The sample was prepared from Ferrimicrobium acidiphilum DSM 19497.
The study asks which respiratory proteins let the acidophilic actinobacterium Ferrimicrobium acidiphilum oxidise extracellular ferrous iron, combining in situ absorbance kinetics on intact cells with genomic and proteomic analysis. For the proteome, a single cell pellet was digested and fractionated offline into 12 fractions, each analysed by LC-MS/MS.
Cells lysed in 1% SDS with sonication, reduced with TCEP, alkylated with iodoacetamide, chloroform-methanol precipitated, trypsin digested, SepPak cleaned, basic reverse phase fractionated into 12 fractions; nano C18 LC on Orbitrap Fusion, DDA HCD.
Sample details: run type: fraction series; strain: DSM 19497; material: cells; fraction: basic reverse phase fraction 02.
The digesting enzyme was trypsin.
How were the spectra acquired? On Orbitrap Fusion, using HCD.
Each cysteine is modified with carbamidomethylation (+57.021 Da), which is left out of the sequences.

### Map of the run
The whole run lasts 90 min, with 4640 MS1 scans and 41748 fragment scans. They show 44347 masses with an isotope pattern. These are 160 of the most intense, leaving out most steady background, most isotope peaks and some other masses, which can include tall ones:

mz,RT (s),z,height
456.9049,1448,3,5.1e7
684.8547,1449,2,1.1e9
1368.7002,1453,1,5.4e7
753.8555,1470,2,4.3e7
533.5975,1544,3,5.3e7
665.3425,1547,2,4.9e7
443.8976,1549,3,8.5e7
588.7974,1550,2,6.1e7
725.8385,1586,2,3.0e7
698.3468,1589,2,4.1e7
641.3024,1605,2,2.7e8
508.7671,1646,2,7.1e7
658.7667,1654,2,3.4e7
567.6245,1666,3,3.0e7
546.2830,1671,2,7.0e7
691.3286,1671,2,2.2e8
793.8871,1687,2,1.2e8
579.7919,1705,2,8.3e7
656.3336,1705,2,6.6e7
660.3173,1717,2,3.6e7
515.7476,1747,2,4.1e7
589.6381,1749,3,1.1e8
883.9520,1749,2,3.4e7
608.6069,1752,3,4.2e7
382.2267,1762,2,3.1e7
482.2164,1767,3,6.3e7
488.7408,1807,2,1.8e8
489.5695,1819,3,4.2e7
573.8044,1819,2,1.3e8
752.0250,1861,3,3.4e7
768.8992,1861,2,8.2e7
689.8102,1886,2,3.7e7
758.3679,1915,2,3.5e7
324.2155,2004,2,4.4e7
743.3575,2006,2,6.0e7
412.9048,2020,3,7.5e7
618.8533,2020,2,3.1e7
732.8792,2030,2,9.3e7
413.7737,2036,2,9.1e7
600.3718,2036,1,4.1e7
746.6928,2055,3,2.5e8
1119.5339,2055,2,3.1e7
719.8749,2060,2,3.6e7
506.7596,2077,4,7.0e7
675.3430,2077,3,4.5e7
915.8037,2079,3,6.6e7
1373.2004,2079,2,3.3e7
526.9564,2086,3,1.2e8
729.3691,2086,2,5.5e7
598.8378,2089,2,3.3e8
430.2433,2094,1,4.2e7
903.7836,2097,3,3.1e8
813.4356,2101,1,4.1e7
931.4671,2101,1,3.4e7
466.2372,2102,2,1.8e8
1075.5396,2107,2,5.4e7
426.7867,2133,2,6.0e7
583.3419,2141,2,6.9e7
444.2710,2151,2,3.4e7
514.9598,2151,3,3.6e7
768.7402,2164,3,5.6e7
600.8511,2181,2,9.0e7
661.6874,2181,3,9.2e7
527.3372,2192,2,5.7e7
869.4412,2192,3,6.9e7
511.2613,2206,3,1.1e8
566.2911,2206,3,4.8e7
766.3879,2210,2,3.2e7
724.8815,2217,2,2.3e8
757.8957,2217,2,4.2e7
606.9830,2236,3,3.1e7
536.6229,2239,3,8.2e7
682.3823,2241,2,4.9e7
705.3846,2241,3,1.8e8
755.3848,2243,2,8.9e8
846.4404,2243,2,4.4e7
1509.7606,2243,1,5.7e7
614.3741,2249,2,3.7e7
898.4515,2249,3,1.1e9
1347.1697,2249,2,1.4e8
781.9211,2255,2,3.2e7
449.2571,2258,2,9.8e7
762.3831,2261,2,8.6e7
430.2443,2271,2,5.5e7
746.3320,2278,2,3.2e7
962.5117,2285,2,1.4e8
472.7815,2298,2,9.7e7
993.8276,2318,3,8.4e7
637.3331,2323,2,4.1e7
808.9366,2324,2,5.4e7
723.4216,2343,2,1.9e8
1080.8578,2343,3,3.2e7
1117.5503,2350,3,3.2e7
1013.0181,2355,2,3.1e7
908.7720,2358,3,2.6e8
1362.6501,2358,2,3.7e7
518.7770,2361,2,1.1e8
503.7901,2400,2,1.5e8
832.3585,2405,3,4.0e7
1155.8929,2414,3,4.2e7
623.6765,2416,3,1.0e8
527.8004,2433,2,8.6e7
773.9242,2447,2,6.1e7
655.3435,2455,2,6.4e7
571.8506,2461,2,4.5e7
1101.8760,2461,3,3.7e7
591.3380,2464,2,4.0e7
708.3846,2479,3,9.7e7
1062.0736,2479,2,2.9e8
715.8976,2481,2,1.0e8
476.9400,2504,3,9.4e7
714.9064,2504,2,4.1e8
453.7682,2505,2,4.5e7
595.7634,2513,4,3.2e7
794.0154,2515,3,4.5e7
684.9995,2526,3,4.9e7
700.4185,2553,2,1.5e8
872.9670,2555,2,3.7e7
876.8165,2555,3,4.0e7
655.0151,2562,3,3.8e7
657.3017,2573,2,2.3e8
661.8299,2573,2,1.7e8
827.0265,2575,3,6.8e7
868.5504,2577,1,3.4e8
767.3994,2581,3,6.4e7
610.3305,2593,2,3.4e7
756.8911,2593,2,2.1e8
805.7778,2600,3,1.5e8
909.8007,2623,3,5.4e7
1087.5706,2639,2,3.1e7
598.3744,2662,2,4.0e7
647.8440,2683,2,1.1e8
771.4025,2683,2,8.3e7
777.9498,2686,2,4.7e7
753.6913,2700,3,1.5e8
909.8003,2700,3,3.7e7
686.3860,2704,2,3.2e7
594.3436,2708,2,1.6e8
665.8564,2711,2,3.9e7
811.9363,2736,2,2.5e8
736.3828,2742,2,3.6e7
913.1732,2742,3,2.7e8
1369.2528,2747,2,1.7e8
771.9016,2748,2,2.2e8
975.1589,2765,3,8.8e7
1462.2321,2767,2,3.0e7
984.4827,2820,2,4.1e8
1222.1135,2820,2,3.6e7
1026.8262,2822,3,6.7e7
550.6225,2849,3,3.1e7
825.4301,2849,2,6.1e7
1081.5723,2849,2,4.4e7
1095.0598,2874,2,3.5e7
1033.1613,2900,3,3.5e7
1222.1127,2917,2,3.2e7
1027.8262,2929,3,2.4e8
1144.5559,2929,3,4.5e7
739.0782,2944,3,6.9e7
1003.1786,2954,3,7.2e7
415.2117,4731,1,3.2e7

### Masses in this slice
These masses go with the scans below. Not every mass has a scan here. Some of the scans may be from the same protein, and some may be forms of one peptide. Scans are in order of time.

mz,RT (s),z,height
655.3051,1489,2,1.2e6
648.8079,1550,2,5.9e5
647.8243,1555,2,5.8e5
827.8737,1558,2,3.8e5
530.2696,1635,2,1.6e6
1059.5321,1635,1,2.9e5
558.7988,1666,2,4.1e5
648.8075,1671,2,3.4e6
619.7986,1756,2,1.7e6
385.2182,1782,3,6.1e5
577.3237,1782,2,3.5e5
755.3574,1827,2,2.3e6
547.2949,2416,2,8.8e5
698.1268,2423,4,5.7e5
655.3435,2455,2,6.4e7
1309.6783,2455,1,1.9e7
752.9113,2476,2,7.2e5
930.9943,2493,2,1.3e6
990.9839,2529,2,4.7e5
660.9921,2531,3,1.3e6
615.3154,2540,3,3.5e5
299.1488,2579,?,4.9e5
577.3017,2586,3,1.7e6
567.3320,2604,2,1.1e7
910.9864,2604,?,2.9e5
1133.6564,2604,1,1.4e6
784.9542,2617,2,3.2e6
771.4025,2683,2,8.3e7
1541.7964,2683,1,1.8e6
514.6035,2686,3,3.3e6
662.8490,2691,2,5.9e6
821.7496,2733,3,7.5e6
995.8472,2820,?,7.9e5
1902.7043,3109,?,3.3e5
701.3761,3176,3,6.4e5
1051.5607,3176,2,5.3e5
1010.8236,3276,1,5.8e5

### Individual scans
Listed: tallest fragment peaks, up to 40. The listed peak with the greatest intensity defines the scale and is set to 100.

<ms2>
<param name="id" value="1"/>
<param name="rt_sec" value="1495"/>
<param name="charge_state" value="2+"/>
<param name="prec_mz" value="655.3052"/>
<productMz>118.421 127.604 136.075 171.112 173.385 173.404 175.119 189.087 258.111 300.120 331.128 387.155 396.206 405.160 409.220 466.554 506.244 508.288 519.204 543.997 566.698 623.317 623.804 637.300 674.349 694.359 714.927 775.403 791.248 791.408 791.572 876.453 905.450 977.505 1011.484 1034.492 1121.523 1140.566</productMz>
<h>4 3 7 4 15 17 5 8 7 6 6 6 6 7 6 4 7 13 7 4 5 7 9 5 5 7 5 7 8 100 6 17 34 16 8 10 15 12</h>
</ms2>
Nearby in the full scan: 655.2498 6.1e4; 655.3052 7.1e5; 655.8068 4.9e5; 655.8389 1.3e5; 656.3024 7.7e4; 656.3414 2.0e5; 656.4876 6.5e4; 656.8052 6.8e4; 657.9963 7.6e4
Call: TSSENPADVAYR
How sure: very high
Competing matches: nothing close
Annotated peaks:
  136.075 Imm-Y
  171.112 internal VA
  175.119 y1+
  189.087 b2+
  258.111 b3-H2O+
  331.128 internal SEN
  387.155 b4-H2O+
  396.206 y7++
  405.160 b4+
  409.220 y3+
  508.288 y4+
  519.204 b5+
  623.317 y5+
  694.359 y6+
  791.408 y7+
  905.450 y8+
  1034.492 y9+
  1121.523 y10+

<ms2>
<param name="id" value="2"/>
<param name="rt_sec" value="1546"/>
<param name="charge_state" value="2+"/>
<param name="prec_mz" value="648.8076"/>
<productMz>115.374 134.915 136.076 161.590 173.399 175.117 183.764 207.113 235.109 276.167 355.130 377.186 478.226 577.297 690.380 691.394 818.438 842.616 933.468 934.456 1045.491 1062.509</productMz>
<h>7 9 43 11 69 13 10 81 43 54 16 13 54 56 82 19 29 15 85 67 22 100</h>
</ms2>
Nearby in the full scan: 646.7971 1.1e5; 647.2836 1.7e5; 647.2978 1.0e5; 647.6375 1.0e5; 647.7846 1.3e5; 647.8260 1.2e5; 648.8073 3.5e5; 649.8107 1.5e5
Call: AYQ[+0.9840]N[+0.9840]QLVSDTR
How sure: high
Competing matches: nothing close
Annotated peaks:
  136.076 Imm-Y
  175.117 y1+
  207.113 a2+
  235.109 b2+
  276.167 y2+
  478.226 y4+
  577.297 y5+
  690.380 y6+
  818.438 y7+
  933.468 y8+
  1045.491 y9-NH3+
  1062.509 y9+

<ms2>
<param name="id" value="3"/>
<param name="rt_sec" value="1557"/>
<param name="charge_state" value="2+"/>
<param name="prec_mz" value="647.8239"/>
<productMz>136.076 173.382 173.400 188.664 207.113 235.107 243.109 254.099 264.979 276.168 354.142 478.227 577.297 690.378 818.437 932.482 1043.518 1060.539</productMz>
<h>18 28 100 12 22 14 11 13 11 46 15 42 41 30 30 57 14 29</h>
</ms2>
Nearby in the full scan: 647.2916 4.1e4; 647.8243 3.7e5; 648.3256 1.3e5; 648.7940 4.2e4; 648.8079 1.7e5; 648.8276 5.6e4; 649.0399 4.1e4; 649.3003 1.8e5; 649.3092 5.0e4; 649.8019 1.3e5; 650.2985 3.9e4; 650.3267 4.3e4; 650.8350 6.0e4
Against scan 2, this peptide measures about 1.97 Da lighter. Shared peaks include scan 2's b2+, y2+, y4+, y5+, y6+ and y7+. Moved by the same mass: that scan's y9+ to 1060.539.
Call: AYQNQLVSDTR
How sure: very high
Competing matches: nothing close
Annotated peaks:
  136.076 Imm-Y
  207.113 a2+
  235.107 b2+
  243.109 internal QN
  276.168 y2+
  478.227 y4+
  577.297 y5+
  690.378 y6+
  818.437 y7+
  932.482 y8+
  1043.518 y9-NH3+
  1060.539 y9+

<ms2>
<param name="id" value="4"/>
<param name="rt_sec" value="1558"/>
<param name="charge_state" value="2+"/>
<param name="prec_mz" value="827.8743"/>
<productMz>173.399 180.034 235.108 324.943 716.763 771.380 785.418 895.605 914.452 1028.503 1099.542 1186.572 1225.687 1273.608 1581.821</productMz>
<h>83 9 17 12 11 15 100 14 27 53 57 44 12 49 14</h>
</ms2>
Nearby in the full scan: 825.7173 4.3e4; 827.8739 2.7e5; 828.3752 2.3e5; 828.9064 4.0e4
Call: YAM[+15.9949]SSANEPIEEAAR
How sure: very high
Competing matches: nothing close
Annotated peaks:
  235.108 b2+
  785.418 y7+
  914.452 y8+
  1028.503 y9+
  1099.542 y10+
  1186.572 y11+
  1273.608 y12+

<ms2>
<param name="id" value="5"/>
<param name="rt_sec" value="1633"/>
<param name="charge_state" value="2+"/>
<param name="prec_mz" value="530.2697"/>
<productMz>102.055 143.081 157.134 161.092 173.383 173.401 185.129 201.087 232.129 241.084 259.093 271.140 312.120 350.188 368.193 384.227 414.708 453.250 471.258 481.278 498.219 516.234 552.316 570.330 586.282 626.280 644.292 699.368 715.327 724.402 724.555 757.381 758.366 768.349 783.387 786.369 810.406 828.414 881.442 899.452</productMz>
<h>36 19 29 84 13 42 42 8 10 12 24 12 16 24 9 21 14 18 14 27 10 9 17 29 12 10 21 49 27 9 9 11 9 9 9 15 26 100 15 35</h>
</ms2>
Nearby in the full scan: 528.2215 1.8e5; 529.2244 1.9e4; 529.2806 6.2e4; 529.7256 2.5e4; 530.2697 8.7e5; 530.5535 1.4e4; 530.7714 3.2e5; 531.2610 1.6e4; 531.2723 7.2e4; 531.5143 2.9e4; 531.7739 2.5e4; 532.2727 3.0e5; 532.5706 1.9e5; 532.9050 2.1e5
Call: LAAGASVEEAAA
How sure: very high
Competing matches: nothing close
Annotated peaks:
  102.055 Imm-E
  143.081 y2-H2O+
  157.134 a2+
  161.092 y2+
  185.129 b2+
  201.087 internal EA
  232.129 y3+
  241.084 internal EE-H2O
  259.093 internal EE
  271.140 internal AAGA
  384.227 b5+
  453.250 b6-H2O+
  471.258 b6+
  552.316 b7-H2O+
  570.330 b7+
  699.368 b8+
  786.369 y9-H2O+
  810.406 b9-H2O+
  828.414 b9+
  881.442 b10-H2O+
  899.452 b10+

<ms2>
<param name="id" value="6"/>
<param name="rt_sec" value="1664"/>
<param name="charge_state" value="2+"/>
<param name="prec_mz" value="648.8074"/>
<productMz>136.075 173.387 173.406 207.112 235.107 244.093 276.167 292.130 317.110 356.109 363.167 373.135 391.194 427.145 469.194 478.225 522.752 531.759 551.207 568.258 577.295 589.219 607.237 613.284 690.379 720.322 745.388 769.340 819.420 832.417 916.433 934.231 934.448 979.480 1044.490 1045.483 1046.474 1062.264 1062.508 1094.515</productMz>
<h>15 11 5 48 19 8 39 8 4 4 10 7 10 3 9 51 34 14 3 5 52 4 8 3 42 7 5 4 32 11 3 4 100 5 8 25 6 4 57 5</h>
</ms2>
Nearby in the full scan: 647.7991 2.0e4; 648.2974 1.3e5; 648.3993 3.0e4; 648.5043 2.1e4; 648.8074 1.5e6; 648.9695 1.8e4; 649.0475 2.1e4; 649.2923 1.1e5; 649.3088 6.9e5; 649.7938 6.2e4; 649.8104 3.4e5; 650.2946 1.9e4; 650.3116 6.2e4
The same precursor as scan 2, but 2 min later. A modification may sit on another residue here, which would move the fragments between the two sites. Shared peaks include that scan's b2+, y2+, y4+, y5+, y6+ and y9+.
Call: AYQN[+0.9840]Q[+0.9840]LVSDTR
How sure: very high
Competing matches: nothing close
Annotated peaks:
  136.075 Imm-Y
  207.112 a2+
  235.107 b2+
  244.093 internal QN[+0.9840]
  276.167 y2+
  292.130 internal YQ
  363.167 b3+
  373.135 internal QN[+0.9840]Q[+0.9840]
  391.194 y3+
  478.225 y4+
  522.752 y9-H2O++
  531.759 y9++
  577.295 y5+
  607.237 b5+
  613.284 y10++
  690.379 y6+
  720.322 b6+
  819.420 y7+
  916.433 y8-H2O+
  934.448 y8+
  1044.490 y9-H2O+
  1045.483 y9-NH3+
  1062.508 y9+

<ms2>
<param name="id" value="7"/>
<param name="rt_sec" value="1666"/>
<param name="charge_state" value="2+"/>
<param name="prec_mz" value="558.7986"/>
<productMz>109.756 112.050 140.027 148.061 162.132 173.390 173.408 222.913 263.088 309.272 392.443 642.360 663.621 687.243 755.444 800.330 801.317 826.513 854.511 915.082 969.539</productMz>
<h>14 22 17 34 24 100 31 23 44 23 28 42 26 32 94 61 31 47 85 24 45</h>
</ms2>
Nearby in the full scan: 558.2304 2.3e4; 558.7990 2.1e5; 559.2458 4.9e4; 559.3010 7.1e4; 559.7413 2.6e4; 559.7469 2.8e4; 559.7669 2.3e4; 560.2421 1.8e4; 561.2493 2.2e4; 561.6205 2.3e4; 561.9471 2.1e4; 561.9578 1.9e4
Call: VTVRGEIVDE
How sure: high
Competing matches: nothing close
Annotated peaks:
  148.061 y1+
  263.088 y2+
  642.360 b6+
  755.444 b7+
  826.513 a8+
  854.511 b8+
  969.539 b9+

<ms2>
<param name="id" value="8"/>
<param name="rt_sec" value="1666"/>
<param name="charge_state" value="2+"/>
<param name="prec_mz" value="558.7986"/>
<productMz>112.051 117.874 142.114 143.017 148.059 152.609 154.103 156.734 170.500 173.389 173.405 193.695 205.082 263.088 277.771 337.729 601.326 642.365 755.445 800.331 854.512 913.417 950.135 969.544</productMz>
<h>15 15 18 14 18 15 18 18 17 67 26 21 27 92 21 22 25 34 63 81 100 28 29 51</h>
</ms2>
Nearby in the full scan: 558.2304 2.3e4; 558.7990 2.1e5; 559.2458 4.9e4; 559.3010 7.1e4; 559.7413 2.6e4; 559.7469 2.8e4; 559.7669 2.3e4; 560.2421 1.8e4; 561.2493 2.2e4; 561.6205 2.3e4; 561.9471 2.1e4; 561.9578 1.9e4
Same precursor as scan 7 and at about the same time. Recurring here: that scan's b6+, b7+, b8+, b9+, y1+ and y2+.
Call: VTVRGEIVDE
How sure: moderate
Competing matches: nothing close
Annotated peaks:
  148.059 y1+
  263.088 y2+
  642.365 b6+
  755.445 b7+
  854.512 b8+
  969.544 b9+

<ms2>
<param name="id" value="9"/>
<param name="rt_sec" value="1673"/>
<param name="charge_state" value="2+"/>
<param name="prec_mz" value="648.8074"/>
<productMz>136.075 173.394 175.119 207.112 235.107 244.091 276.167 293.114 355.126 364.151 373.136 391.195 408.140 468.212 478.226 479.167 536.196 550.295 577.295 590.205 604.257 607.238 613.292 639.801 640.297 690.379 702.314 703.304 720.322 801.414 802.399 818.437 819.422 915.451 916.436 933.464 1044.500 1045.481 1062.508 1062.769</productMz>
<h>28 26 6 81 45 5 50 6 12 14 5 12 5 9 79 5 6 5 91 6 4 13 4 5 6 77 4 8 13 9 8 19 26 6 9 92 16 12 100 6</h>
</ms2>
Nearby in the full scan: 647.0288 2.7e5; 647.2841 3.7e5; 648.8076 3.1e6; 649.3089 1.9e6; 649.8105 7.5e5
The same precursor as scan 6 and at about the same time. A modification may sit on another residue here, which would move the fragments between the two sites. Recurring here: scan 6's y2+, y3+, y4+, y5+, y6+, y7+, y9+ and y10++.
Call: AYQ[+0.9840]NQ[+0.9840]LVSDTR
How sure: moderate
Competing matches: AYQ[+0.9840]N[+0.9840]QLVSDTR [very low]
The fragments leave the site open.
Annotated peaks (best match):
  136.075 Imm-Y
  175.119 y1+
  207.112 a2+
  235.107 b2+
  244.091 internal Q[+0.9840]N
  276.167 y2+
  293.114 internal YQ[+0.9840]
  364.151 b3+
  373.136 internal Q[+0.9840]NQ[+0.9840]
  391.195 y3+
  478.226 y4+
  536.196 internal YQ[+0.9840]NQ[+0.9840]
  577.295 y5+
  590.205 b5-NH3+
  607.238 b5+
  613.292 y10++
  639.801 prec-H2O++
  640.297 prec-NH3++
  690.379 y6+
  702.314 b6-H2O+
  720.322 b6+
  801.414 y7-H2O+
  802.399 y7-NH3+
  819.422 y7+
  915.451 y8-H2O+
  916.436 y8-NH3+
  933.464 y8+
  1044.500 y9-H2O+
  1045.481 y9-NH3+
  1062.508 y9+

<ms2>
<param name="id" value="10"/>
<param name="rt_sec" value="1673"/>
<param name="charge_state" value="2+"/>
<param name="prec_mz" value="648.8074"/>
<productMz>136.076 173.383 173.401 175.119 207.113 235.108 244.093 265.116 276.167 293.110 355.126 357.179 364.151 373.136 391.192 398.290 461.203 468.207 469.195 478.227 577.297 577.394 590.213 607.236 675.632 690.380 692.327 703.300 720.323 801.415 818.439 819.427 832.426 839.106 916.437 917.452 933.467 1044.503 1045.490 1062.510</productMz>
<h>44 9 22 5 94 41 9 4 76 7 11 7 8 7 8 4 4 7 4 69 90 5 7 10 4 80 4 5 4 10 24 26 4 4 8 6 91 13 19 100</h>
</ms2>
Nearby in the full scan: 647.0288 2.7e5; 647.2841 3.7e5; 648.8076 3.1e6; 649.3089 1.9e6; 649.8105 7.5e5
Same precursor as scan 6 and at about the same time. A modification may sit on another residue here, which would move the fragments between the two sites. Recurring here: scan 6's b6+, y2+, y3+, y4+, y5+, y6+, y7+ and y9+.
Call: AYQ[+0.9840]NQ[+0.9840]LVSDTR
How sure: low
Competing matches: AYQ[+0.9840]N[+0.9840]QLVSDTR [low]
The fragments leave the site open.
Annotated peaks (best match):
  136.076 Imm-Y
  175.119 y1+
  207.113 a2+
  235.108 b2+
  244.093 internal Q[+0.9840]N
  276.167 y2+
  357.179 internal NQ[+0.9840]L
  364.151 b3+
  373.136 internal Q[+0.9840]NQ[+0.9840]
  391.192 y3+
  461.203 y4-NH3+
  478.227 y4+
  577.297 y5+
  590.213 b5-NH3+
  607.236 b5+
  690.380 y6+
  692.327 a6+
  703.300 b6-NH3+
  720.323 b6+
  801.415 y7-H2O+
  819.427 y7+
  916.437 y8-NH3+
  933.467 y8+
  1044.503 y9-H2O+
  1045.490 y9-NH3+
  1062.510 y9+

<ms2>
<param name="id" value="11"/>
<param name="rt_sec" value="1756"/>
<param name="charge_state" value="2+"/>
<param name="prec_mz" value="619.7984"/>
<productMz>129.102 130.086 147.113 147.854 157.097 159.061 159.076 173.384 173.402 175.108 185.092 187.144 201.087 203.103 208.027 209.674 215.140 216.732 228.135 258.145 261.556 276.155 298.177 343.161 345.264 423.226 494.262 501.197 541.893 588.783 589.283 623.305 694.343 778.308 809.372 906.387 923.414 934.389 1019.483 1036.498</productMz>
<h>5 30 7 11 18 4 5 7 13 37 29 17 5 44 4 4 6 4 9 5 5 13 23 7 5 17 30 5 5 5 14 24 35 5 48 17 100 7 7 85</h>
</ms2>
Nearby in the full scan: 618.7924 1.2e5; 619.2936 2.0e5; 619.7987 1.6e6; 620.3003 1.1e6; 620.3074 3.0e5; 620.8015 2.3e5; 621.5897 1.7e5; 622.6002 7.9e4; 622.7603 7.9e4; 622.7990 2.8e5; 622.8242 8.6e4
Call: TTLNDAEAFEK
How sure: very high
Competing matches: nothing close
Annotated peaks:
  129.102 y1-H2O+
  130.086 y1-NH3+
  147.113 y1+
  175.108 a2+
  185.092 b2-H2O+
  187.144 internal TL-CO
  201.087 internal AE
  203.103 b2+
  215.140 internal TL
  228.135 internal LN
  258.145 y2-H2O+
  276.155 y2+
  298.177 b3-H2O+
  343.161 internal LND
  423.226 y3+
  494.262 y4+
  623.305 y5+
  694.343 y6+
  809.372 y7+
  906.387 y8-NH3+
  923.414 y8+
  1036.498 y9+

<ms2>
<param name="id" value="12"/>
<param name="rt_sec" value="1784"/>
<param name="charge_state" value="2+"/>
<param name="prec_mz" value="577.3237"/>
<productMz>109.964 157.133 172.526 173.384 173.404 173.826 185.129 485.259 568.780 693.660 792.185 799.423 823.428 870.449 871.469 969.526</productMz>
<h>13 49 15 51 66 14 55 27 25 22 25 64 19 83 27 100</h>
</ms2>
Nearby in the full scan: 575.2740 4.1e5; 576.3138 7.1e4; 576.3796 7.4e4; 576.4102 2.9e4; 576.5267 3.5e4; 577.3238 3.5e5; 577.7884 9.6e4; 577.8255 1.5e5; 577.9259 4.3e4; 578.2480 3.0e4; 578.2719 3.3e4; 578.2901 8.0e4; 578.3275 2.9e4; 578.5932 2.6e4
Call: AIVAMEAHLAK
How sure: high
Competing matches: nothing close
Annotated peaks:
  157.133 a2+
  185.129 b2+
  485.259 y9++
  799.423 y7+
  823.428 b8+
  870.449 y8+
  969.526 y9+

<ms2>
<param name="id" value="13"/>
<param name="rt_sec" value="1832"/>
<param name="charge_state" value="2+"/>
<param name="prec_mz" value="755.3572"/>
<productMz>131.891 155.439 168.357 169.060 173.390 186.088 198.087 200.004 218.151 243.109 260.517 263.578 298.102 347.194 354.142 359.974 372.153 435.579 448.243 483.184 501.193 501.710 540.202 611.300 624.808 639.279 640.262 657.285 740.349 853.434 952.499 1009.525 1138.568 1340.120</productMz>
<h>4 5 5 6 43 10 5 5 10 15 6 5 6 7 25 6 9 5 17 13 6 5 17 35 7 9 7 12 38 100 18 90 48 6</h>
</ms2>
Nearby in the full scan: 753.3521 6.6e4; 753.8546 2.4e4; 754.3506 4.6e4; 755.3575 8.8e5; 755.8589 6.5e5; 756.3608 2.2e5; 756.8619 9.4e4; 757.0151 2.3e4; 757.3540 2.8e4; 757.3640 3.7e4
Call: EGGQEGVLEYTEAK
How sure: very high
Competing matches: nothing close
Annotated peaks:
  169.060 b2-H2O+
  186.088 internal GQ
  218.151 y2+
  243.109 internal GGQ
  347.194 y3+
  354.142 b4-H2O+
  372.153 b4+
  448.243 y4+
  483.184 b5-H2O+
  501.193 b5+
  540.202 b6-H2O+
  611.300 y5+
  624.808 y11-H2O++
  639.279 b7-H2O+
  640.262 b7-NH3+
  657.285 b7+
  740.349 y6+
  853.434 y7+
  952.499 y8+
  1009.525 y9+
  1138.568 y10+

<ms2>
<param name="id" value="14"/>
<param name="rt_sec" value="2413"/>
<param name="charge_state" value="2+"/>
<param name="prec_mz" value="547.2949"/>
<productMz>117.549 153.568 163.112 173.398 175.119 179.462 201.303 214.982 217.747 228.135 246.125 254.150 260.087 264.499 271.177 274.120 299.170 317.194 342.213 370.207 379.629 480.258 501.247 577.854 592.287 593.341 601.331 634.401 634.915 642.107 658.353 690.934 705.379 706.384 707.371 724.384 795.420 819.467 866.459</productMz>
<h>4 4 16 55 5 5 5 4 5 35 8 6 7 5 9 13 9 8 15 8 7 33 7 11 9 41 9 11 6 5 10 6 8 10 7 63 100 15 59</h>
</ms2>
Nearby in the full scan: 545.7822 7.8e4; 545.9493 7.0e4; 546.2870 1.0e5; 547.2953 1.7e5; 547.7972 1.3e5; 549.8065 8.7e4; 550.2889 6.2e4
Call: GGLAAMLYAAR
How sure: very high
Competing matches: nothing close
Annotated peaks:
  175.119 y1+
  228.135 b3+
  271.177 a4+
  299.170 b4+
  317.194 y3+
  342.213 a5+
  370.207 b5+
  480.258 y4+
  501.247 b6+
  593.341 y5+
  724.384 y6+
  795.420 y7+
  866.459 y8+

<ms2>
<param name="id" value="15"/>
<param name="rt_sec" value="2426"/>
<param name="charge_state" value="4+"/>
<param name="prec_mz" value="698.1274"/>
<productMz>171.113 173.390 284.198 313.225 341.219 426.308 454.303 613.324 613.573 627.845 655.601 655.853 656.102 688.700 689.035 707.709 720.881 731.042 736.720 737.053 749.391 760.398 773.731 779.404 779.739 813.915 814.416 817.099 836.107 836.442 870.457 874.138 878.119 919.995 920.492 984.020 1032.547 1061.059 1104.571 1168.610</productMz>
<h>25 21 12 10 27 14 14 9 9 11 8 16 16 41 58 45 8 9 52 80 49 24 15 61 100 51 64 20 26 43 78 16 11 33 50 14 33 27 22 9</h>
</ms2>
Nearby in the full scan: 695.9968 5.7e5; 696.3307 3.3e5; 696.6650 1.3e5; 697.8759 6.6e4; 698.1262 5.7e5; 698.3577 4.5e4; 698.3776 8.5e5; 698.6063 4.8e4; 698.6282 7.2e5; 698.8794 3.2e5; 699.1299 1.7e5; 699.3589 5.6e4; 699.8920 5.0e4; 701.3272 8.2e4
Call: AVLGLGASGPQVIEGWHGVAYDRPIAR
How sure: very high
Competing matches: nothing close
Annotated peaks:
  171.113 b2+
  284.198 b3+
  313.225 a4+
  341.219 b4+
  426.308 a5+
  454.303 b5+
  627.845 y11++
  655.601 y25++++
  655.853 y25++++ M+1
  656.102 y25++++ M+2
  688.700 y18+++
  689.035 y18+++ M+1
  707.709 y19+++
  720.881 y12++
  736.720 y20+++
  737.053 y20+++ M+1
  749.391 y13++
  760.398 y21+++
  779.404 y22+++
  779.739 y22+++ M+1
  813.915 y14++
  814.416 y14++ M+1
  817.099 y23+++
  836.107 y24+++
  836.442 y24+++ M+1
  870.457 y15++
  919.995 y16++
  920.492 y16++ M+1
  984.020 y17++
  1032.547 y18++
  1061.059 y19++
  1104.571 y20++
  1168.610 y22++

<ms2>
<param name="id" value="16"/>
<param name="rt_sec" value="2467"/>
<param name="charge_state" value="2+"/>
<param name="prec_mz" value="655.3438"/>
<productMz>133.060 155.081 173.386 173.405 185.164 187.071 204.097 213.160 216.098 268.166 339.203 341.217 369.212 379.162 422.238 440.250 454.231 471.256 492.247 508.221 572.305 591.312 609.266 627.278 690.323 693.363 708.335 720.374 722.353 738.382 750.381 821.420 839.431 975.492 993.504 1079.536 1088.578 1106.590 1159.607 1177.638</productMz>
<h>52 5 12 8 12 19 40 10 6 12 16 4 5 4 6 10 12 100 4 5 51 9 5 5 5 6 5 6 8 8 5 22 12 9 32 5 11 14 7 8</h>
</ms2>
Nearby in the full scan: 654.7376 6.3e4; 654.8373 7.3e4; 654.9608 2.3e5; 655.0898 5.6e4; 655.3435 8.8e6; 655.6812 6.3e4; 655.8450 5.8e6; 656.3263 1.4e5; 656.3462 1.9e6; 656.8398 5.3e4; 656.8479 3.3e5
Call: VLSQYFTPGLAN
How sure: very high
Competing matches: nothing close
Annotated peaks:
  133.060 y1+
  155.081 internal PG
  185.164 a2+
  187.071 y2-NH3+
  204.097 y2+
  213.160 b2+
  216.098 internal SQ
  268.166 internal PGL
  339.203 internal PGLA
  369.212 internal TPGL
  379.162 internal SQY
  454.231 y5-NH3+
  471.256 y5+
  492.247 internal LSQY
  572.305 y6+
  591.312 b5+
  720.374 b6-H2O+
  738.382 b6+
  821.420 b7-H2O+
  839.431 b7+
  975.492 b9-H2O+
  993.504 b9+
  1088.578 b10-H2O+
  1106.590 b10+
  1159.607 b11-H2O+

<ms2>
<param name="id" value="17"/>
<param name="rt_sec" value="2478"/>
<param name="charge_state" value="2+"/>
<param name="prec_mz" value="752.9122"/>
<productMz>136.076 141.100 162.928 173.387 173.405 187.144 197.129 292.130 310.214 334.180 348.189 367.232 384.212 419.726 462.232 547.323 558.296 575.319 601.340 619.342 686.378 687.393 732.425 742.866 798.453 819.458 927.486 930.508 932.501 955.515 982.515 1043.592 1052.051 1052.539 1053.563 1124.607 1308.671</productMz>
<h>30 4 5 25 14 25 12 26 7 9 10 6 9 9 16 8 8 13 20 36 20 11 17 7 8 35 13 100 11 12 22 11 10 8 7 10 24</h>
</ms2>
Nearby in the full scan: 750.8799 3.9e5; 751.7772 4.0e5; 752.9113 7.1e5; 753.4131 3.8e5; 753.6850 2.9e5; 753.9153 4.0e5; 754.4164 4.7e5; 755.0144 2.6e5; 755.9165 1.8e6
Call: GIYQIPFPGGTGLGK
How sure: high
Competing matches: nothing close
Annotated peaks:
  136.076 Imm-Y
  334.180 b3+
  462.232 b4+
  547.323 a5+
  558.296 b5-NH3+
  575.319 b5+
  686.378 y8+
  930.508 y10+
  955.515 b9-H2O+
  1043.592 y11+

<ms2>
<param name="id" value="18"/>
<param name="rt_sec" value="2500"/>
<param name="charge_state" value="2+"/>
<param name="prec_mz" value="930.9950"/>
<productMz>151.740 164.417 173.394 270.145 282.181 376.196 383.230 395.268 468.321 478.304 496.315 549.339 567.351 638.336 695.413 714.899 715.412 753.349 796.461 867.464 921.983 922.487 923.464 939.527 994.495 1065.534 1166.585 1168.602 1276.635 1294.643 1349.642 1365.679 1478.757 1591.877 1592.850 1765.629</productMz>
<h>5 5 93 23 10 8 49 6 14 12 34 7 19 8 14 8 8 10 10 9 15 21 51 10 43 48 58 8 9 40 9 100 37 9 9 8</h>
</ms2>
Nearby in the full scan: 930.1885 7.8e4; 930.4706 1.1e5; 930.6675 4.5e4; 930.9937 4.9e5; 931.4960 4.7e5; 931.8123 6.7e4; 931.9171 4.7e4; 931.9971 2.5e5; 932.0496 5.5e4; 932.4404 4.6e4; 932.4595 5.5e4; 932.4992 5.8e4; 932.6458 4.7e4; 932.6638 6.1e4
Call: TPALIAQTAAGLDYVSGGR
How sure: very high
Competing matches: nothing close
Annotated peaks:
  270.145 b3+
  282.181 internal PAL
  376.196 y4+
  383.230 b4+
  395.268 internal PALI
  468.321 a5+
  478.304 b5-H2O+
  496.315 b5+
  549.339 b6-H2O+
  567.351 b6+
  638.336 y6+
  695.413 b7+
  753.349 y7+
  796.461 b8+
  921.983 prec-H2O++
  922.487 prec-NH3++
  923.464 y9+
  994.495 y10+
  1065.534 y11+
  1166.585 y12+
  1276.635 y13-H2O+
  1294.643 y13+
  1365.679 y14+
  1478.757 y15+

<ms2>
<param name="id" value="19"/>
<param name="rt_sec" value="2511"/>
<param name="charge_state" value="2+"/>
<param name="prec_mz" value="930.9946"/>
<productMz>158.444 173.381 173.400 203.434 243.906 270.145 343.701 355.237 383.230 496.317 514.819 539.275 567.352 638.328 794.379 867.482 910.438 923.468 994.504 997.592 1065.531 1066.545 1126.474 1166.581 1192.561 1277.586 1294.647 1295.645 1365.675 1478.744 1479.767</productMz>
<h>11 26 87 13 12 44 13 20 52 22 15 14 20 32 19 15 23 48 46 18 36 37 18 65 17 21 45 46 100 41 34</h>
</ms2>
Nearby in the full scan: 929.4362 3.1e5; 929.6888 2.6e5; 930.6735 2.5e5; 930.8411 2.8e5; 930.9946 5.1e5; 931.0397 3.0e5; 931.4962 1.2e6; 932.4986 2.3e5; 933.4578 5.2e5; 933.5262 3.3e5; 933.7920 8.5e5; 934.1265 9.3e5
Same precursor as scan 18 and at about the same time. Recurring here: scan 18's y6+, y9+, y10+, y11+, y12+, y13+, y14+ and y15+.
Call: TPALIAQTAAGLDYVSGGR
How sure: very high
Competing matches: nothing close
Annotated peaks:
  270.145 b3+
  355.237 a4+
  383.230 b4+
  496.317 b5+
  567.352 b6+
  638.328 y6+
  867.482 b9+
  923.468 y9+
  994.504 y10+
  1065.531 y11+
  1166.581 y12+
  1294.647 y13+
  1295.645 y13+ M+1
  1365.675 y14+
  1478.744 y15+

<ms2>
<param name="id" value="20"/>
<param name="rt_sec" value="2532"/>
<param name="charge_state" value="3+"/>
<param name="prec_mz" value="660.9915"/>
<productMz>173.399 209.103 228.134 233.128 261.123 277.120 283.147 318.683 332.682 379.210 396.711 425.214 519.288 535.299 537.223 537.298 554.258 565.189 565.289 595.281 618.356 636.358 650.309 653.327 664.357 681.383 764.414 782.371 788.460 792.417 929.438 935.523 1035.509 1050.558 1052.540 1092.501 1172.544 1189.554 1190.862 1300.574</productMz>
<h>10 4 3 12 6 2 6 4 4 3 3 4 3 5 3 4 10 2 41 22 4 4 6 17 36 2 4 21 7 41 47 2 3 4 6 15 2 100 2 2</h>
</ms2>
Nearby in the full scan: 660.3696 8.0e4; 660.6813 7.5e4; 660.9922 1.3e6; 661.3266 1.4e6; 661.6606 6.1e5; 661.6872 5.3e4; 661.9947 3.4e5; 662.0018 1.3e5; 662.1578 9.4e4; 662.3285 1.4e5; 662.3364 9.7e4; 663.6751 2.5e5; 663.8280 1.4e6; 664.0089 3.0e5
Call: HALGWVQPYFEVESYR
How sure: very high
Competing matches: nothing close
Annotated peaks:
  209.103 b2+
  228.134 internal VQ
  233.128 internal PY-CO
  261.123 internal PY
  277.120 internal FE
  283.147 b5++
  332.682 b6++
  379.210 b4+
  396.711 b7++
  425.214 y3+
  554.258 y4+
  565.289 b5+
  595.281 y9++
  636.358 a6+
  650.309 y10-H2O++
  653.327 y5+
  664.357 b6+
  782.371 y6+
  792.417 b7+
  929.438 y7+
  1035.509 b9-NH3+
  1052.540 b9+
  1092.501 y8+
  1189.554 y9+

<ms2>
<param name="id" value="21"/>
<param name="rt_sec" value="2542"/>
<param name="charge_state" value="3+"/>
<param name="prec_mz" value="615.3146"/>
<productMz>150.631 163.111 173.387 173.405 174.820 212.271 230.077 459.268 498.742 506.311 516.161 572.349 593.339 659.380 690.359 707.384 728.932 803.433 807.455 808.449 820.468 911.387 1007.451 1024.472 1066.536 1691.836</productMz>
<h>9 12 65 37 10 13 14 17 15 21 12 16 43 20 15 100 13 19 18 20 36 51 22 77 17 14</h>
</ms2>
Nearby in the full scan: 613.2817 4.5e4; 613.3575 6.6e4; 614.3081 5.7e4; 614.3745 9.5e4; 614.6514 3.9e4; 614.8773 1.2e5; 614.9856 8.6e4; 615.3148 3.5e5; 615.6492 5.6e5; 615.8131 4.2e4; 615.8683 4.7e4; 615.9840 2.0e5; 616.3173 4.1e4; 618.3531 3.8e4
Call: NDELSHGSALLNSFLAR
How sure: high
Competing matches: nothing close
Annotated peaks:
  230.077 b2+
  506.311 y4+
  593.339 y5+
  690.359 y6-NH3+
  707.384 y6+
  820.468 y7+
  911.387 b9+
  1007.451 b10-NH3+
  1024.472 b10+

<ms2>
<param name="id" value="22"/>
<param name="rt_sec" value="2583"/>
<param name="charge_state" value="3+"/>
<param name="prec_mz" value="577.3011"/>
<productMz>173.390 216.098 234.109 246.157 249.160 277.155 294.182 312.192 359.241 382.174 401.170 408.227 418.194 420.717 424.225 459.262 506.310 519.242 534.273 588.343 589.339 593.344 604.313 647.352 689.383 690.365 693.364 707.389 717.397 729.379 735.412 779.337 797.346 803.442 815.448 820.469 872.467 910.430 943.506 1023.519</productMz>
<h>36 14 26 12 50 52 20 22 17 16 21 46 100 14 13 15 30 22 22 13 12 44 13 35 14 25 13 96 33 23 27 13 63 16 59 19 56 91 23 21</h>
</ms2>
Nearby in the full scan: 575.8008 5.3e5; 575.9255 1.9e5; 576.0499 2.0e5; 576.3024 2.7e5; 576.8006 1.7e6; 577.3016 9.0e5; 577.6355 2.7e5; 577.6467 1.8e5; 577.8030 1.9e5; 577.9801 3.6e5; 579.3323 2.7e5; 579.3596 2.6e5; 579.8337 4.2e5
Compared with scan 21, this peptide measures about 114.04 Da lighter. Recurring here: scan 21's y4+, y5+, y6+ and y7+. Shifted by that mass: that scan's b9+ to 797.346 (b8+ here), b10+ to 910.430 (b9+ here).
Call: DELSHGSALLNSFLAR
How sure: high
Competing matches: nothing close
Annotated peaks:
  216.098 internal GSA
  246.157 y2+
  359.241 y3+
  506.310 y4+
  593.344 y5+
  690.365 y6-NH3+
  707.389 y6+
  779.337 b8-H2O+
  797.346 b8+
  803.442 y7-NH3+
  820.469 y7+
  910.430 b9+
  1023.519 b10+

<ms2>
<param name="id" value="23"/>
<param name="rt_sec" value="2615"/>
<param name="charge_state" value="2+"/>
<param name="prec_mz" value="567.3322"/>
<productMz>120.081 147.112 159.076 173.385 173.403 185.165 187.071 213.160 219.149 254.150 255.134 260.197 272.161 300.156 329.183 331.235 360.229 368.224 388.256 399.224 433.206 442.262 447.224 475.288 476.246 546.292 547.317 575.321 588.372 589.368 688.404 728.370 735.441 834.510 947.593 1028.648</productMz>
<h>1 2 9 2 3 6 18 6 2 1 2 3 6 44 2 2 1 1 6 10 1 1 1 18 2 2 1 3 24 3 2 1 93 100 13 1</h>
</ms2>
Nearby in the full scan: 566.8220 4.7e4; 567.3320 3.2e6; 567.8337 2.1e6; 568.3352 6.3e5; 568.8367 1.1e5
Call: DAIVFLSGALK
How sure: very high
Competing matches: nothing close
Annotated peaks:
  120.081 Imm-F
  147.112 y1+
  159.076 a2+
  185.165 internal IV-CO
  187.071 b2+
  213.160 internal IV
  260.197 y2+
  272.161 a3+
  300.156 b3+
  329.183 internal LSGA
  331.235 y3+
  360.229 internal IVF
  368.224 y7++
  388.256 y4+
  399.224 b4+
  475.288 y5+
  546.292 b5+
  588.372 y6+
  735.441 y7+
  834.510 y8+
  947.593 y9+

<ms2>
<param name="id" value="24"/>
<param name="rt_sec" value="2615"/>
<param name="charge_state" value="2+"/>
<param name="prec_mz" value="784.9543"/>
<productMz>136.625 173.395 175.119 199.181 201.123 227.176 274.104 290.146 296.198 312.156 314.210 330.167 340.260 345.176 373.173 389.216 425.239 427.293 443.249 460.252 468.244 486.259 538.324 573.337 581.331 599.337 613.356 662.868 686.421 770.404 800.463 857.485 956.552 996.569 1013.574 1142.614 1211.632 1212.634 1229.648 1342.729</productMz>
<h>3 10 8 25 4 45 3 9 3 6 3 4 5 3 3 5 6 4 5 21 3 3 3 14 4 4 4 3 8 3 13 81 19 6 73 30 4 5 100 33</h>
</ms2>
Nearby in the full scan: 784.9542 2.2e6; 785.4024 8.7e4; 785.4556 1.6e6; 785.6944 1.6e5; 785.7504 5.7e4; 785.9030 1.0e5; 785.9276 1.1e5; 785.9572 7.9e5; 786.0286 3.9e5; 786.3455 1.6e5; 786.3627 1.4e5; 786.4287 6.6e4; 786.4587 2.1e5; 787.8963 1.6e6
Call: LLISEGVGNLIAVDR
How sure: very high
Competing matches: nothing close
Annotated peaks:
  175.119 y1+
  199.181 a2+
  201.123 internal IS
  227.176 b2+
  274.104 internal SEG
  290.146 y2+
  296.198 internal LIS-H2O
  312.156 internal ISE-H2O
  314.210 internal LIS
  330.167 internal ISE
  340.260 b3+
  373.173 internal SEGV
  389.216 y3+
  427.293 b4+
  443.249 internal LISE
  460.252 y4+
  538.324 b5-H2O+
  573.337 y5+
  613.356 b6+
  662.868 y13-H2O++
  686.421 y6+
  800.463 y7+
  857.485 y8+
  956.552 y9+
  996.569 b10+
  1013.574 y10+
  1142.614 y11+
  1211.632 y12-H2O+
  1212.634 y12-H2O+ M+1
  1229.648 y12+
  1342.729 y13+

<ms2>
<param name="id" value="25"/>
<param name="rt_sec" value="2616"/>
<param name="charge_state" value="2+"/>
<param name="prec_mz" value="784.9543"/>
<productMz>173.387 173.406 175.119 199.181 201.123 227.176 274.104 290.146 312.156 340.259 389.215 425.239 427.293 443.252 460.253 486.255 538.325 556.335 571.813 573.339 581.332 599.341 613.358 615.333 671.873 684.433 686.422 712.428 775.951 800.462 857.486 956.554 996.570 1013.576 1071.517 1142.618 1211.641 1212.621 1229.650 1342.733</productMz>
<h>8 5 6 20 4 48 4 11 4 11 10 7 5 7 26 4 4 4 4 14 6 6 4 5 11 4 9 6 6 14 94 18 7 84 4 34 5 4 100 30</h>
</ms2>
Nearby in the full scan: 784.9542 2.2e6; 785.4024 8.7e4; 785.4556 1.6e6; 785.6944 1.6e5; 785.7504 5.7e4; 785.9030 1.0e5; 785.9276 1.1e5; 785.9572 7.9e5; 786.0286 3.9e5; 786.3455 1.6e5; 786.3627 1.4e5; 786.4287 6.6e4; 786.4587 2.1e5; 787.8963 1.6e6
The same precursor as scan 24 and at about the same time. The peaks in common include that scan's y6+, y7+, y8+, y9+, y10+, y11+, y12+ and y13+.
Call: LLISEGVGNLIAVDR
How sure: very high
Competing matches: nothing close
Annotated peaks:
  175.119 y1+
  199.181 a2+
  201.123 internal IS
  227.176 b2+
  274.104 internal SEG
  290.146 y2+
  340.259 b3+
  389.215 y3+
  427.293 b4+
  443.252 internal LISE
  460.253 y4+
  538.325 b5-H2O+
  556.335 b5+
  571.813 y11++
  573.339 y5+
  613.358 b6+
  615.333 y12++
  671.873 y13++
  684.433 a7+
  686.422 y6+
  712.428 b7+
  775.951 prec-H2O++
  800.462 y7+
  857.486 y8+
  956.554 y9+
  996.570 b10+
  1013.576 y10+
  1142.618 y11+
  1211.641 y12-H2O+
  1212.621 y12-NH3+
  1229.650 y12+
  1342.733 y13+

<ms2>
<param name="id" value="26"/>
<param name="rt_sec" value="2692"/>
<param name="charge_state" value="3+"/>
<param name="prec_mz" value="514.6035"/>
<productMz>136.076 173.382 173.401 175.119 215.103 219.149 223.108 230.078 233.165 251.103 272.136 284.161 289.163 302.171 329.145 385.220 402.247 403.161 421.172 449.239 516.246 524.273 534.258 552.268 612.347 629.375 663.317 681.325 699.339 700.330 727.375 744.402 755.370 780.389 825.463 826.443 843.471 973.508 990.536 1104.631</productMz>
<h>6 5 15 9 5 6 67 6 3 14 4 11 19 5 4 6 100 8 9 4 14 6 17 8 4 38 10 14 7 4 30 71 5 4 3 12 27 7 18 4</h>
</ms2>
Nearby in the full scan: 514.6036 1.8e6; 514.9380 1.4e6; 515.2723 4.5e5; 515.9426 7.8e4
Call: SYSTLFVDNILNR
How sure: very high
Competing matches: nothing close
Annotated peaks:
  136.076 Imm-Y
  175.119 y1+
  215.103 internal VD
  223.108 a2+
  230.078 internal DN
  251.103 b2+
  272.136 y2-NH3+
  284.161 internal STL-H2O
  289.163 y2+
  302.171 internal STL
  329.145 internal VDN
  385.220 y3-NH3+
  402.247 y3+
  421.172 b4-H2O+
  449.239 internal STLF
  524.273 a5+
  534.258 b5-H2O+
  552.268 b5+
  612.347 y5-NH3+
  629.375 y5+
  681.325 b6-H2O+
  699.339 b6+
  727.375 y6-NH3+
  744.402 y6+
  780.389 b7-H2O+
  825.463 y7-H2O+
  826.443 y7-NH3+
  843.471 y7+
  973.508 y8-NH3+
  990.536 y8+

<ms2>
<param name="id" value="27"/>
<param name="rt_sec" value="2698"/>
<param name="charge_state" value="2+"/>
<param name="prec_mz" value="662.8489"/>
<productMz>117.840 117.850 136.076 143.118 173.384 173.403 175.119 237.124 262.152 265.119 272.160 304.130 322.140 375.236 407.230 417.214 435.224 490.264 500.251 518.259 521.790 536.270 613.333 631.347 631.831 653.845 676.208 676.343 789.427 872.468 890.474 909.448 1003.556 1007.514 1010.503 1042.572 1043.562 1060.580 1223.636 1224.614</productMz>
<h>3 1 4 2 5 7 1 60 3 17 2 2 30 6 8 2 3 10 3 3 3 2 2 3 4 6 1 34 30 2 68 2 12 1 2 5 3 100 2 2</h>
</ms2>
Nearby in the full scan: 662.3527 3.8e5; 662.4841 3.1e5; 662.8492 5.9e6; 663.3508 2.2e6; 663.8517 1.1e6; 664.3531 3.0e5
Call: TYGLTLWDLSR
How sure: very high
Competing matches: nothing close
Annotated peaks:
  136.076 Imm-Y
  175.119 y1+
  237.124 a2+
  262.152 y2+
  265.119 b2+
  272.160 internal GLT
  304.130 b3-H2O+
  322.140 b3+
  375.236 y3+
  407.230 a4+
  417.214 b4-H2O+
  435.224 b4+
  490.264 y4+
  518.259 b5-H2O+
  521.790 y9-H2O++
  536.270 b5+
  631.347 b6-H2O+
  653.845 prec-H2O++
  676.343 y5+
  789.427 y6+
  872.468 y7-H2O+
  890.474 y7+
  1003.556 y8+
  1042.572 y9-H2O+
  1043.562 y9-NH3+
  1060.580 y9+
  1223.636 y10+

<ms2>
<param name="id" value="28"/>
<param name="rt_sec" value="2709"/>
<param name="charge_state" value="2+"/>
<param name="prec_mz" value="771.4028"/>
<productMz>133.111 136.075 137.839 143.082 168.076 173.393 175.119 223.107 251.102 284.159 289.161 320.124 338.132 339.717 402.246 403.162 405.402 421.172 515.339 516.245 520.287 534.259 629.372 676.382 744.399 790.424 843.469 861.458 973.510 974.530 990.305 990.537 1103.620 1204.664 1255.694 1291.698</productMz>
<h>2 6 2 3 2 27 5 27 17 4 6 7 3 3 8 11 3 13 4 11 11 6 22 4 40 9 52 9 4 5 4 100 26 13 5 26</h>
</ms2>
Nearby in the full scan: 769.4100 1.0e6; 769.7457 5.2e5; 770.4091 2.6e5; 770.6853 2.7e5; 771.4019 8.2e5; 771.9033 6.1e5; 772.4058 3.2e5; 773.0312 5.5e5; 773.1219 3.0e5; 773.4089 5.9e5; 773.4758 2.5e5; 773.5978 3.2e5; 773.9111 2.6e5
Same neutral mass as scan 26, in a different charge state and at about the same time. The peaks in common include that scan's b2+, y1+, y2+, y3+, y5+, y6+, y7+ and y8+.
Call: SYSTLFVDNILNR
How sure: very high
Competing matches: nothing close
Annotated peaks:
  136.075 Imm-Y
  175.119 y1+
  223.107 a2+
  251.102 b2+
  289.161 y2+
  320.124 b3-H2O+
  338.132 b3+
  402.246 y3+
  421.172 b4-H2O+
  534.259 b5-H2O+
  629.372 y5+
  744.399 y6+
  843.469 y7+
  973.510 y8-NH3+
  990.537 y8+
  1103.620 y9+
  1204.664 y10+
  1291.698 y11+

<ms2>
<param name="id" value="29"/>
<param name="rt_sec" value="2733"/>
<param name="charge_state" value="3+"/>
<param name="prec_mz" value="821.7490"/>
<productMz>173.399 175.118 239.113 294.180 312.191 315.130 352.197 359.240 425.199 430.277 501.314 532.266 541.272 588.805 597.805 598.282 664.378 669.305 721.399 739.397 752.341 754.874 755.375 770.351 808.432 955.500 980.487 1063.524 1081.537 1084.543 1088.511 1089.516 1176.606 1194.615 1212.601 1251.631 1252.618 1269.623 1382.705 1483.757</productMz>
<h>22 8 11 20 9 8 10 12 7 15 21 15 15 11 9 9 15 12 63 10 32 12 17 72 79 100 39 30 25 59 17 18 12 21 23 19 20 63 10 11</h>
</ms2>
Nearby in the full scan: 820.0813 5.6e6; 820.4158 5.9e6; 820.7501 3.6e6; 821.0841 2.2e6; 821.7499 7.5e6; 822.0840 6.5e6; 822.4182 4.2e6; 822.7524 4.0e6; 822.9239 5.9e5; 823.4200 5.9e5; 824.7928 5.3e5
Call: THLMDATPITLGQEFSGYAAAIR
How sure: very high
Competing matches: nothing close
Annotated peaks:
  175.118 y1+
  239.113 b2+
  294.180 internal TPI-H2O
  312.191 internal TPI
  315.130 internal GQE
  352.197 b3+
  359.240 y3+
  425.199 b8-H2O++
  430.277 y4+
  501.314 y5+
  532.266 b10-H2O++
  541.272 b10++
  588.805 b11-H2O++
  664.378 y6+
  669.305 b6+
  721.399 y7+
  752.341 b7-H2O+
  754.874 b14++
  755.375 b14++ M+1
  770.351 b7+
  808.432 y8+
  955.500 y9+
  980.487 b9+
  1063.524 b10-H2O+
  1081.537 b10+
  1084.543 y10+
  1176.606 b11-H2O+
  1194.615 b11+
  1212.601 y11+
  1251.631 b12+
  1269.623 y12+
  1382.705 y13+
  1483.757 y14+

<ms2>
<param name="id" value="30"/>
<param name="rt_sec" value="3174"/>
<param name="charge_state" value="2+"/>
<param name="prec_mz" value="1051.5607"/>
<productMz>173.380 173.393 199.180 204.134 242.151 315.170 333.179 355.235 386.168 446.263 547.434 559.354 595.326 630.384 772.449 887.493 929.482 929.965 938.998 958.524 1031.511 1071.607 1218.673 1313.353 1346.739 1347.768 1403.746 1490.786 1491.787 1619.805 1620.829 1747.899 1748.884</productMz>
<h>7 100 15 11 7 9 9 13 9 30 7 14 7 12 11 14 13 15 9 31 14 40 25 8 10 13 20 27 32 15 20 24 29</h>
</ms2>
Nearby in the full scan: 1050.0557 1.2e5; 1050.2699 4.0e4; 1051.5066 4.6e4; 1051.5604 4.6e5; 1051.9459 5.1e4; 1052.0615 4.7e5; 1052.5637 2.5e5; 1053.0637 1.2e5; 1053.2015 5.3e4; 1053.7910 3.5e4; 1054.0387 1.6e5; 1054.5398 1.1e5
Call: IIQGAESGQFLADAAALLEGK
How sure: very high
Competing matches: nothing close
Annotated peaks:
  199.180 a2+
  204.134 y2+
  242.151 internal IQ
  315.170 y3-H2O+
  333.179 y3+
  355.235 b3+
  386.168 internal QGAE
  446.263 y4+
  559.354 y5+
  630.384 y6+
  772.449 y8+
  887.493 y9+
  929.482 y19-H2O++
  929.965 y19-NH3++
  958.524 y10+
  1031.511 b10+
  1071.607 y11+
  1218.673 y12+
  1346.739 y13+
  1403.746 y14+
  1490.786 y15+
  1491.787 y15+ M+1
  1619.805 y16+
  1747.899 y18+

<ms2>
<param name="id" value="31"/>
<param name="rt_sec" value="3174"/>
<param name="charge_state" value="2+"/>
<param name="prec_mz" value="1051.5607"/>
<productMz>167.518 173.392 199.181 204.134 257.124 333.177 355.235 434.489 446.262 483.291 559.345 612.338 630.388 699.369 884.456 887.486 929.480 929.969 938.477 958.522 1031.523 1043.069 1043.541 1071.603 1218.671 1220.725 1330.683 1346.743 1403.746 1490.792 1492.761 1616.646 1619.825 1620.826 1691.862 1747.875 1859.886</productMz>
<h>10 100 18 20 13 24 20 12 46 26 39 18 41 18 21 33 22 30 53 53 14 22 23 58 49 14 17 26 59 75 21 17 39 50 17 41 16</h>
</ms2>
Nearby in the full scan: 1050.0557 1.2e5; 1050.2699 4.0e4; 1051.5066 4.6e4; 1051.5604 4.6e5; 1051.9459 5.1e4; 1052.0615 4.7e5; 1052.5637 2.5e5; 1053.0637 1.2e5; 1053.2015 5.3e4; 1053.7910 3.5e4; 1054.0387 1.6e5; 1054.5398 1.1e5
Same precursor as scan 30 and at about the same time. Recurring here: that scan's y10+, y11+, y12+, y13+, y14+, y15+, y16+ and y18+.
Call: IIQGAESGQFLADAAALLEGK
How sure: very high
Competing matches: nothing close
Annotated peaks:
  199.181 a2+
  204.134 y2+
  257.124 internal QGA
  333.177 y3+
  355.235 b3+
  446.262 y4+
  483.291 b5+
  559.345 y5+
  612.338 b6+
  630.388 y6+
  699.369 b7+
  884.456 b9+
  887.486 y9+
  929.480 y19-H2O++
  929.969 y19-NH3++
  938.477 y19++
  958.522 y10+
  1031.523 b10+
  1071.603 y11+
  1218.671 y12+
  1330.683 b13+
  1346.743 y13+
  1403.746 y14+
  1490.792 y15+
  1619.825 y16+
  1620.826 y16+ M+1
  1747.875 y18+

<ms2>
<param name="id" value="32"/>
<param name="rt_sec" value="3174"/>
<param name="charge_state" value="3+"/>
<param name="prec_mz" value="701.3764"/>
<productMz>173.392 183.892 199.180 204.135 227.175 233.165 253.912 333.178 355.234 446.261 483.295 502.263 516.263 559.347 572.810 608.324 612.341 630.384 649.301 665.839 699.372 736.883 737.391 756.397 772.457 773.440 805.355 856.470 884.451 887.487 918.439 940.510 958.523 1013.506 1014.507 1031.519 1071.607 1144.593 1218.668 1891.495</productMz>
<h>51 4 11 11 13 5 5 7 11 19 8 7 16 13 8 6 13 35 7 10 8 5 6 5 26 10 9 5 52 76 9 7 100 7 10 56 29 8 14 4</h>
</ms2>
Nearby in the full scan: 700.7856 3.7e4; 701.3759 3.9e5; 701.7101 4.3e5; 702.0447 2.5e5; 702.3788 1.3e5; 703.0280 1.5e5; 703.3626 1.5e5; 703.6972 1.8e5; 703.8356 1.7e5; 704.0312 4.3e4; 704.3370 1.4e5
Same neutral mass as scan 30, in a different charge state and at about the same time. Shared peaks include that scan's y4+, y5+, y6+, y8+, y9+, y10+, y11+ and y12+.
Call: IIQGAESGQFLADAAALLEGK
How sure: very high
Competing matches: nothing close
Annotated peaks:
  199.180 a2+
  204.135 y2+
  227.175 b2+
  333.178 y3+
  355.234 b3+
  446.261 y4+
  483.295 b5+
  559.347 y5+
  612.341 b6+
  630.384 y6+
  699.372 b7+
  736.883 y15-H2O++
  737.391 y15-NH3++
  756.397 b8+
  772.457 y8+
  884.451 b9+
  887.487 y9+
  940.510 y10-H2O+
  958.523 y10+
  1013.506 b10-H2O+
  1031.519 b10+
  1071.607 y11+
  1144.593 b11+
  1218.668 y12+

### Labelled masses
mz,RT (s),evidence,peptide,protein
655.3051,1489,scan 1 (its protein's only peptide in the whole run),TSSENPADVAYR,epsE2 (rests on one peptide)
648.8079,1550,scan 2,AYQ[+0.9840]N[+0.9840]QLVSDTR,prsA
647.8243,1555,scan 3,AYQNQLVSDTR,prsA
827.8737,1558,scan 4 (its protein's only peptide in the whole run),YAM[+15.9949]SSANEPIEEAAR,msuD (rests on one peptide)
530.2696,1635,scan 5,LAAGASVEEAAA,cutM1
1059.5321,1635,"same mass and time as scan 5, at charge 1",LAAGASVEEAAA,cutM1
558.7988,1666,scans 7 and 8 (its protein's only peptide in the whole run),VTVRGEIVDE,rplU (rests on one peptide)
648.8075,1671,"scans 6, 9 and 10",AYQN[+0.9840]Q[+0.9840]LVSDTR,prsA
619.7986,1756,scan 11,TTLNDAEAFEK,kgd
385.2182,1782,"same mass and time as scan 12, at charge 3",AIVAMEAHLAK,prsA
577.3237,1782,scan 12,AIVAMEAHLAK,prsA
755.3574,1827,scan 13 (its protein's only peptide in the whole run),EGGQEGVLEYTEAK,gabD1 (rests on one peptide)
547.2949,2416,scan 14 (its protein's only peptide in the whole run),GGLAAMLYAAR,dapE2 (rests on one peptide)
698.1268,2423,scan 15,AVLGLGASGPQVIEGWHGVAYDRPIAR,Phthiodiolone/phenolphthiodiolone dimycocerosates ketoreductase (A0A0D8FSH7)
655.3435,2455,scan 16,VLSQYFTPGLAN,prsA
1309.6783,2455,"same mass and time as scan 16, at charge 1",VLSQYFTPGLAN,prsA
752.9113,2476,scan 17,GIYQIPFPGGTGLGK,Phthiodiolone/phenolphthiodiolone dimycocerosates ketoreductase (A0A0D8FSH7)
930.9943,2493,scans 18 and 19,TPALIAQTAAGLDYVSGGR,Phthiodiolone/phenolphthiodiolone dimycocerosates ketoreductase (A0A0D8FSH7)
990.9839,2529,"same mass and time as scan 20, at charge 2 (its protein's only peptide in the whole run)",HALGWVQPYFEVESYR,leuA2 (rests on one peptide)
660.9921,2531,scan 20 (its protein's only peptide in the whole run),HALGWVQPYFEVESYR,leuA2 (rests on one peptide)
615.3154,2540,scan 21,NDELSHGSALLNSFLAR,prsA
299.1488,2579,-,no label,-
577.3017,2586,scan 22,DELSHGSALLNSFLAR,prsA
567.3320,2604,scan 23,DAIVFLSGALK,fumC
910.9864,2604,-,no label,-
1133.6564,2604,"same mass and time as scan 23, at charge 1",DAIVFLSGALK,fumC
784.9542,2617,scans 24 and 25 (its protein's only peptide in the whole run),LLISEGVGNLIAVDR,NAD-dependent malic enzyme (A0A0D8FVY8) (rests on one peptide)
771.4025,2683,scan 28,SYSTLFVDNILNR,prsA
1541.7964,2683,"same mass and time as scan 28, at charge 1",SYSTLFVDNILNR,prsA
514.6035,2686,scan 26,SYSTLFVDNILNR,prsA
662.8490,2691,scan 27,TYGLTLWDLSR,kgd
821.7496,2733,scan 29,THLMDATPITLGQEFSGYAAAIR,fumC
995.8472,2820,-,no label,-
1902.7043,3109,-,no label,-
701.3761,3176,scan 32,IIQGAESGQFLADAAALLEGK,kgd
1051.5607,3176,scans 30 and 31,IIQGAESGQFLADAAALLEGK,kgd
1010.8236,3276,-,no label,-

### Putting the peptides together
- Scans 2, 3, 6, 9, 10, 12, 16, 21, 22, 26 and 28: 6 peptides of Foldase protein PrsA (prsA, A0A0D8FUV8). These scans cover residues 70-82, 128-149, 277-293 and 328-339 of its 339 residues.
- Scans 11, 27, 30, 31 and 32: 3 peptides of Multifunctional 2-oxoglutarate metabolism enzyme (kgd, A0A0D8FS52). These scans cover residues 374-394, 470-480 and 547-557 of its 1289 residues.
- Scans 15, 17, 18 and 19: 3 peptides of Phthiodiolone/phenolphthiodiolone dimycocerosates ketoreductase (FEAC_23860, A0A0D8FSH7). These scans cover residues 68-113 and 134-148 of its 342 residues.
- Scans 23 and 29: 2 peptides of Fumarate hydratase class II (fumC, A0A0D8FX52). These scans cover residues 182-204 and 267-277 of its 461 residues.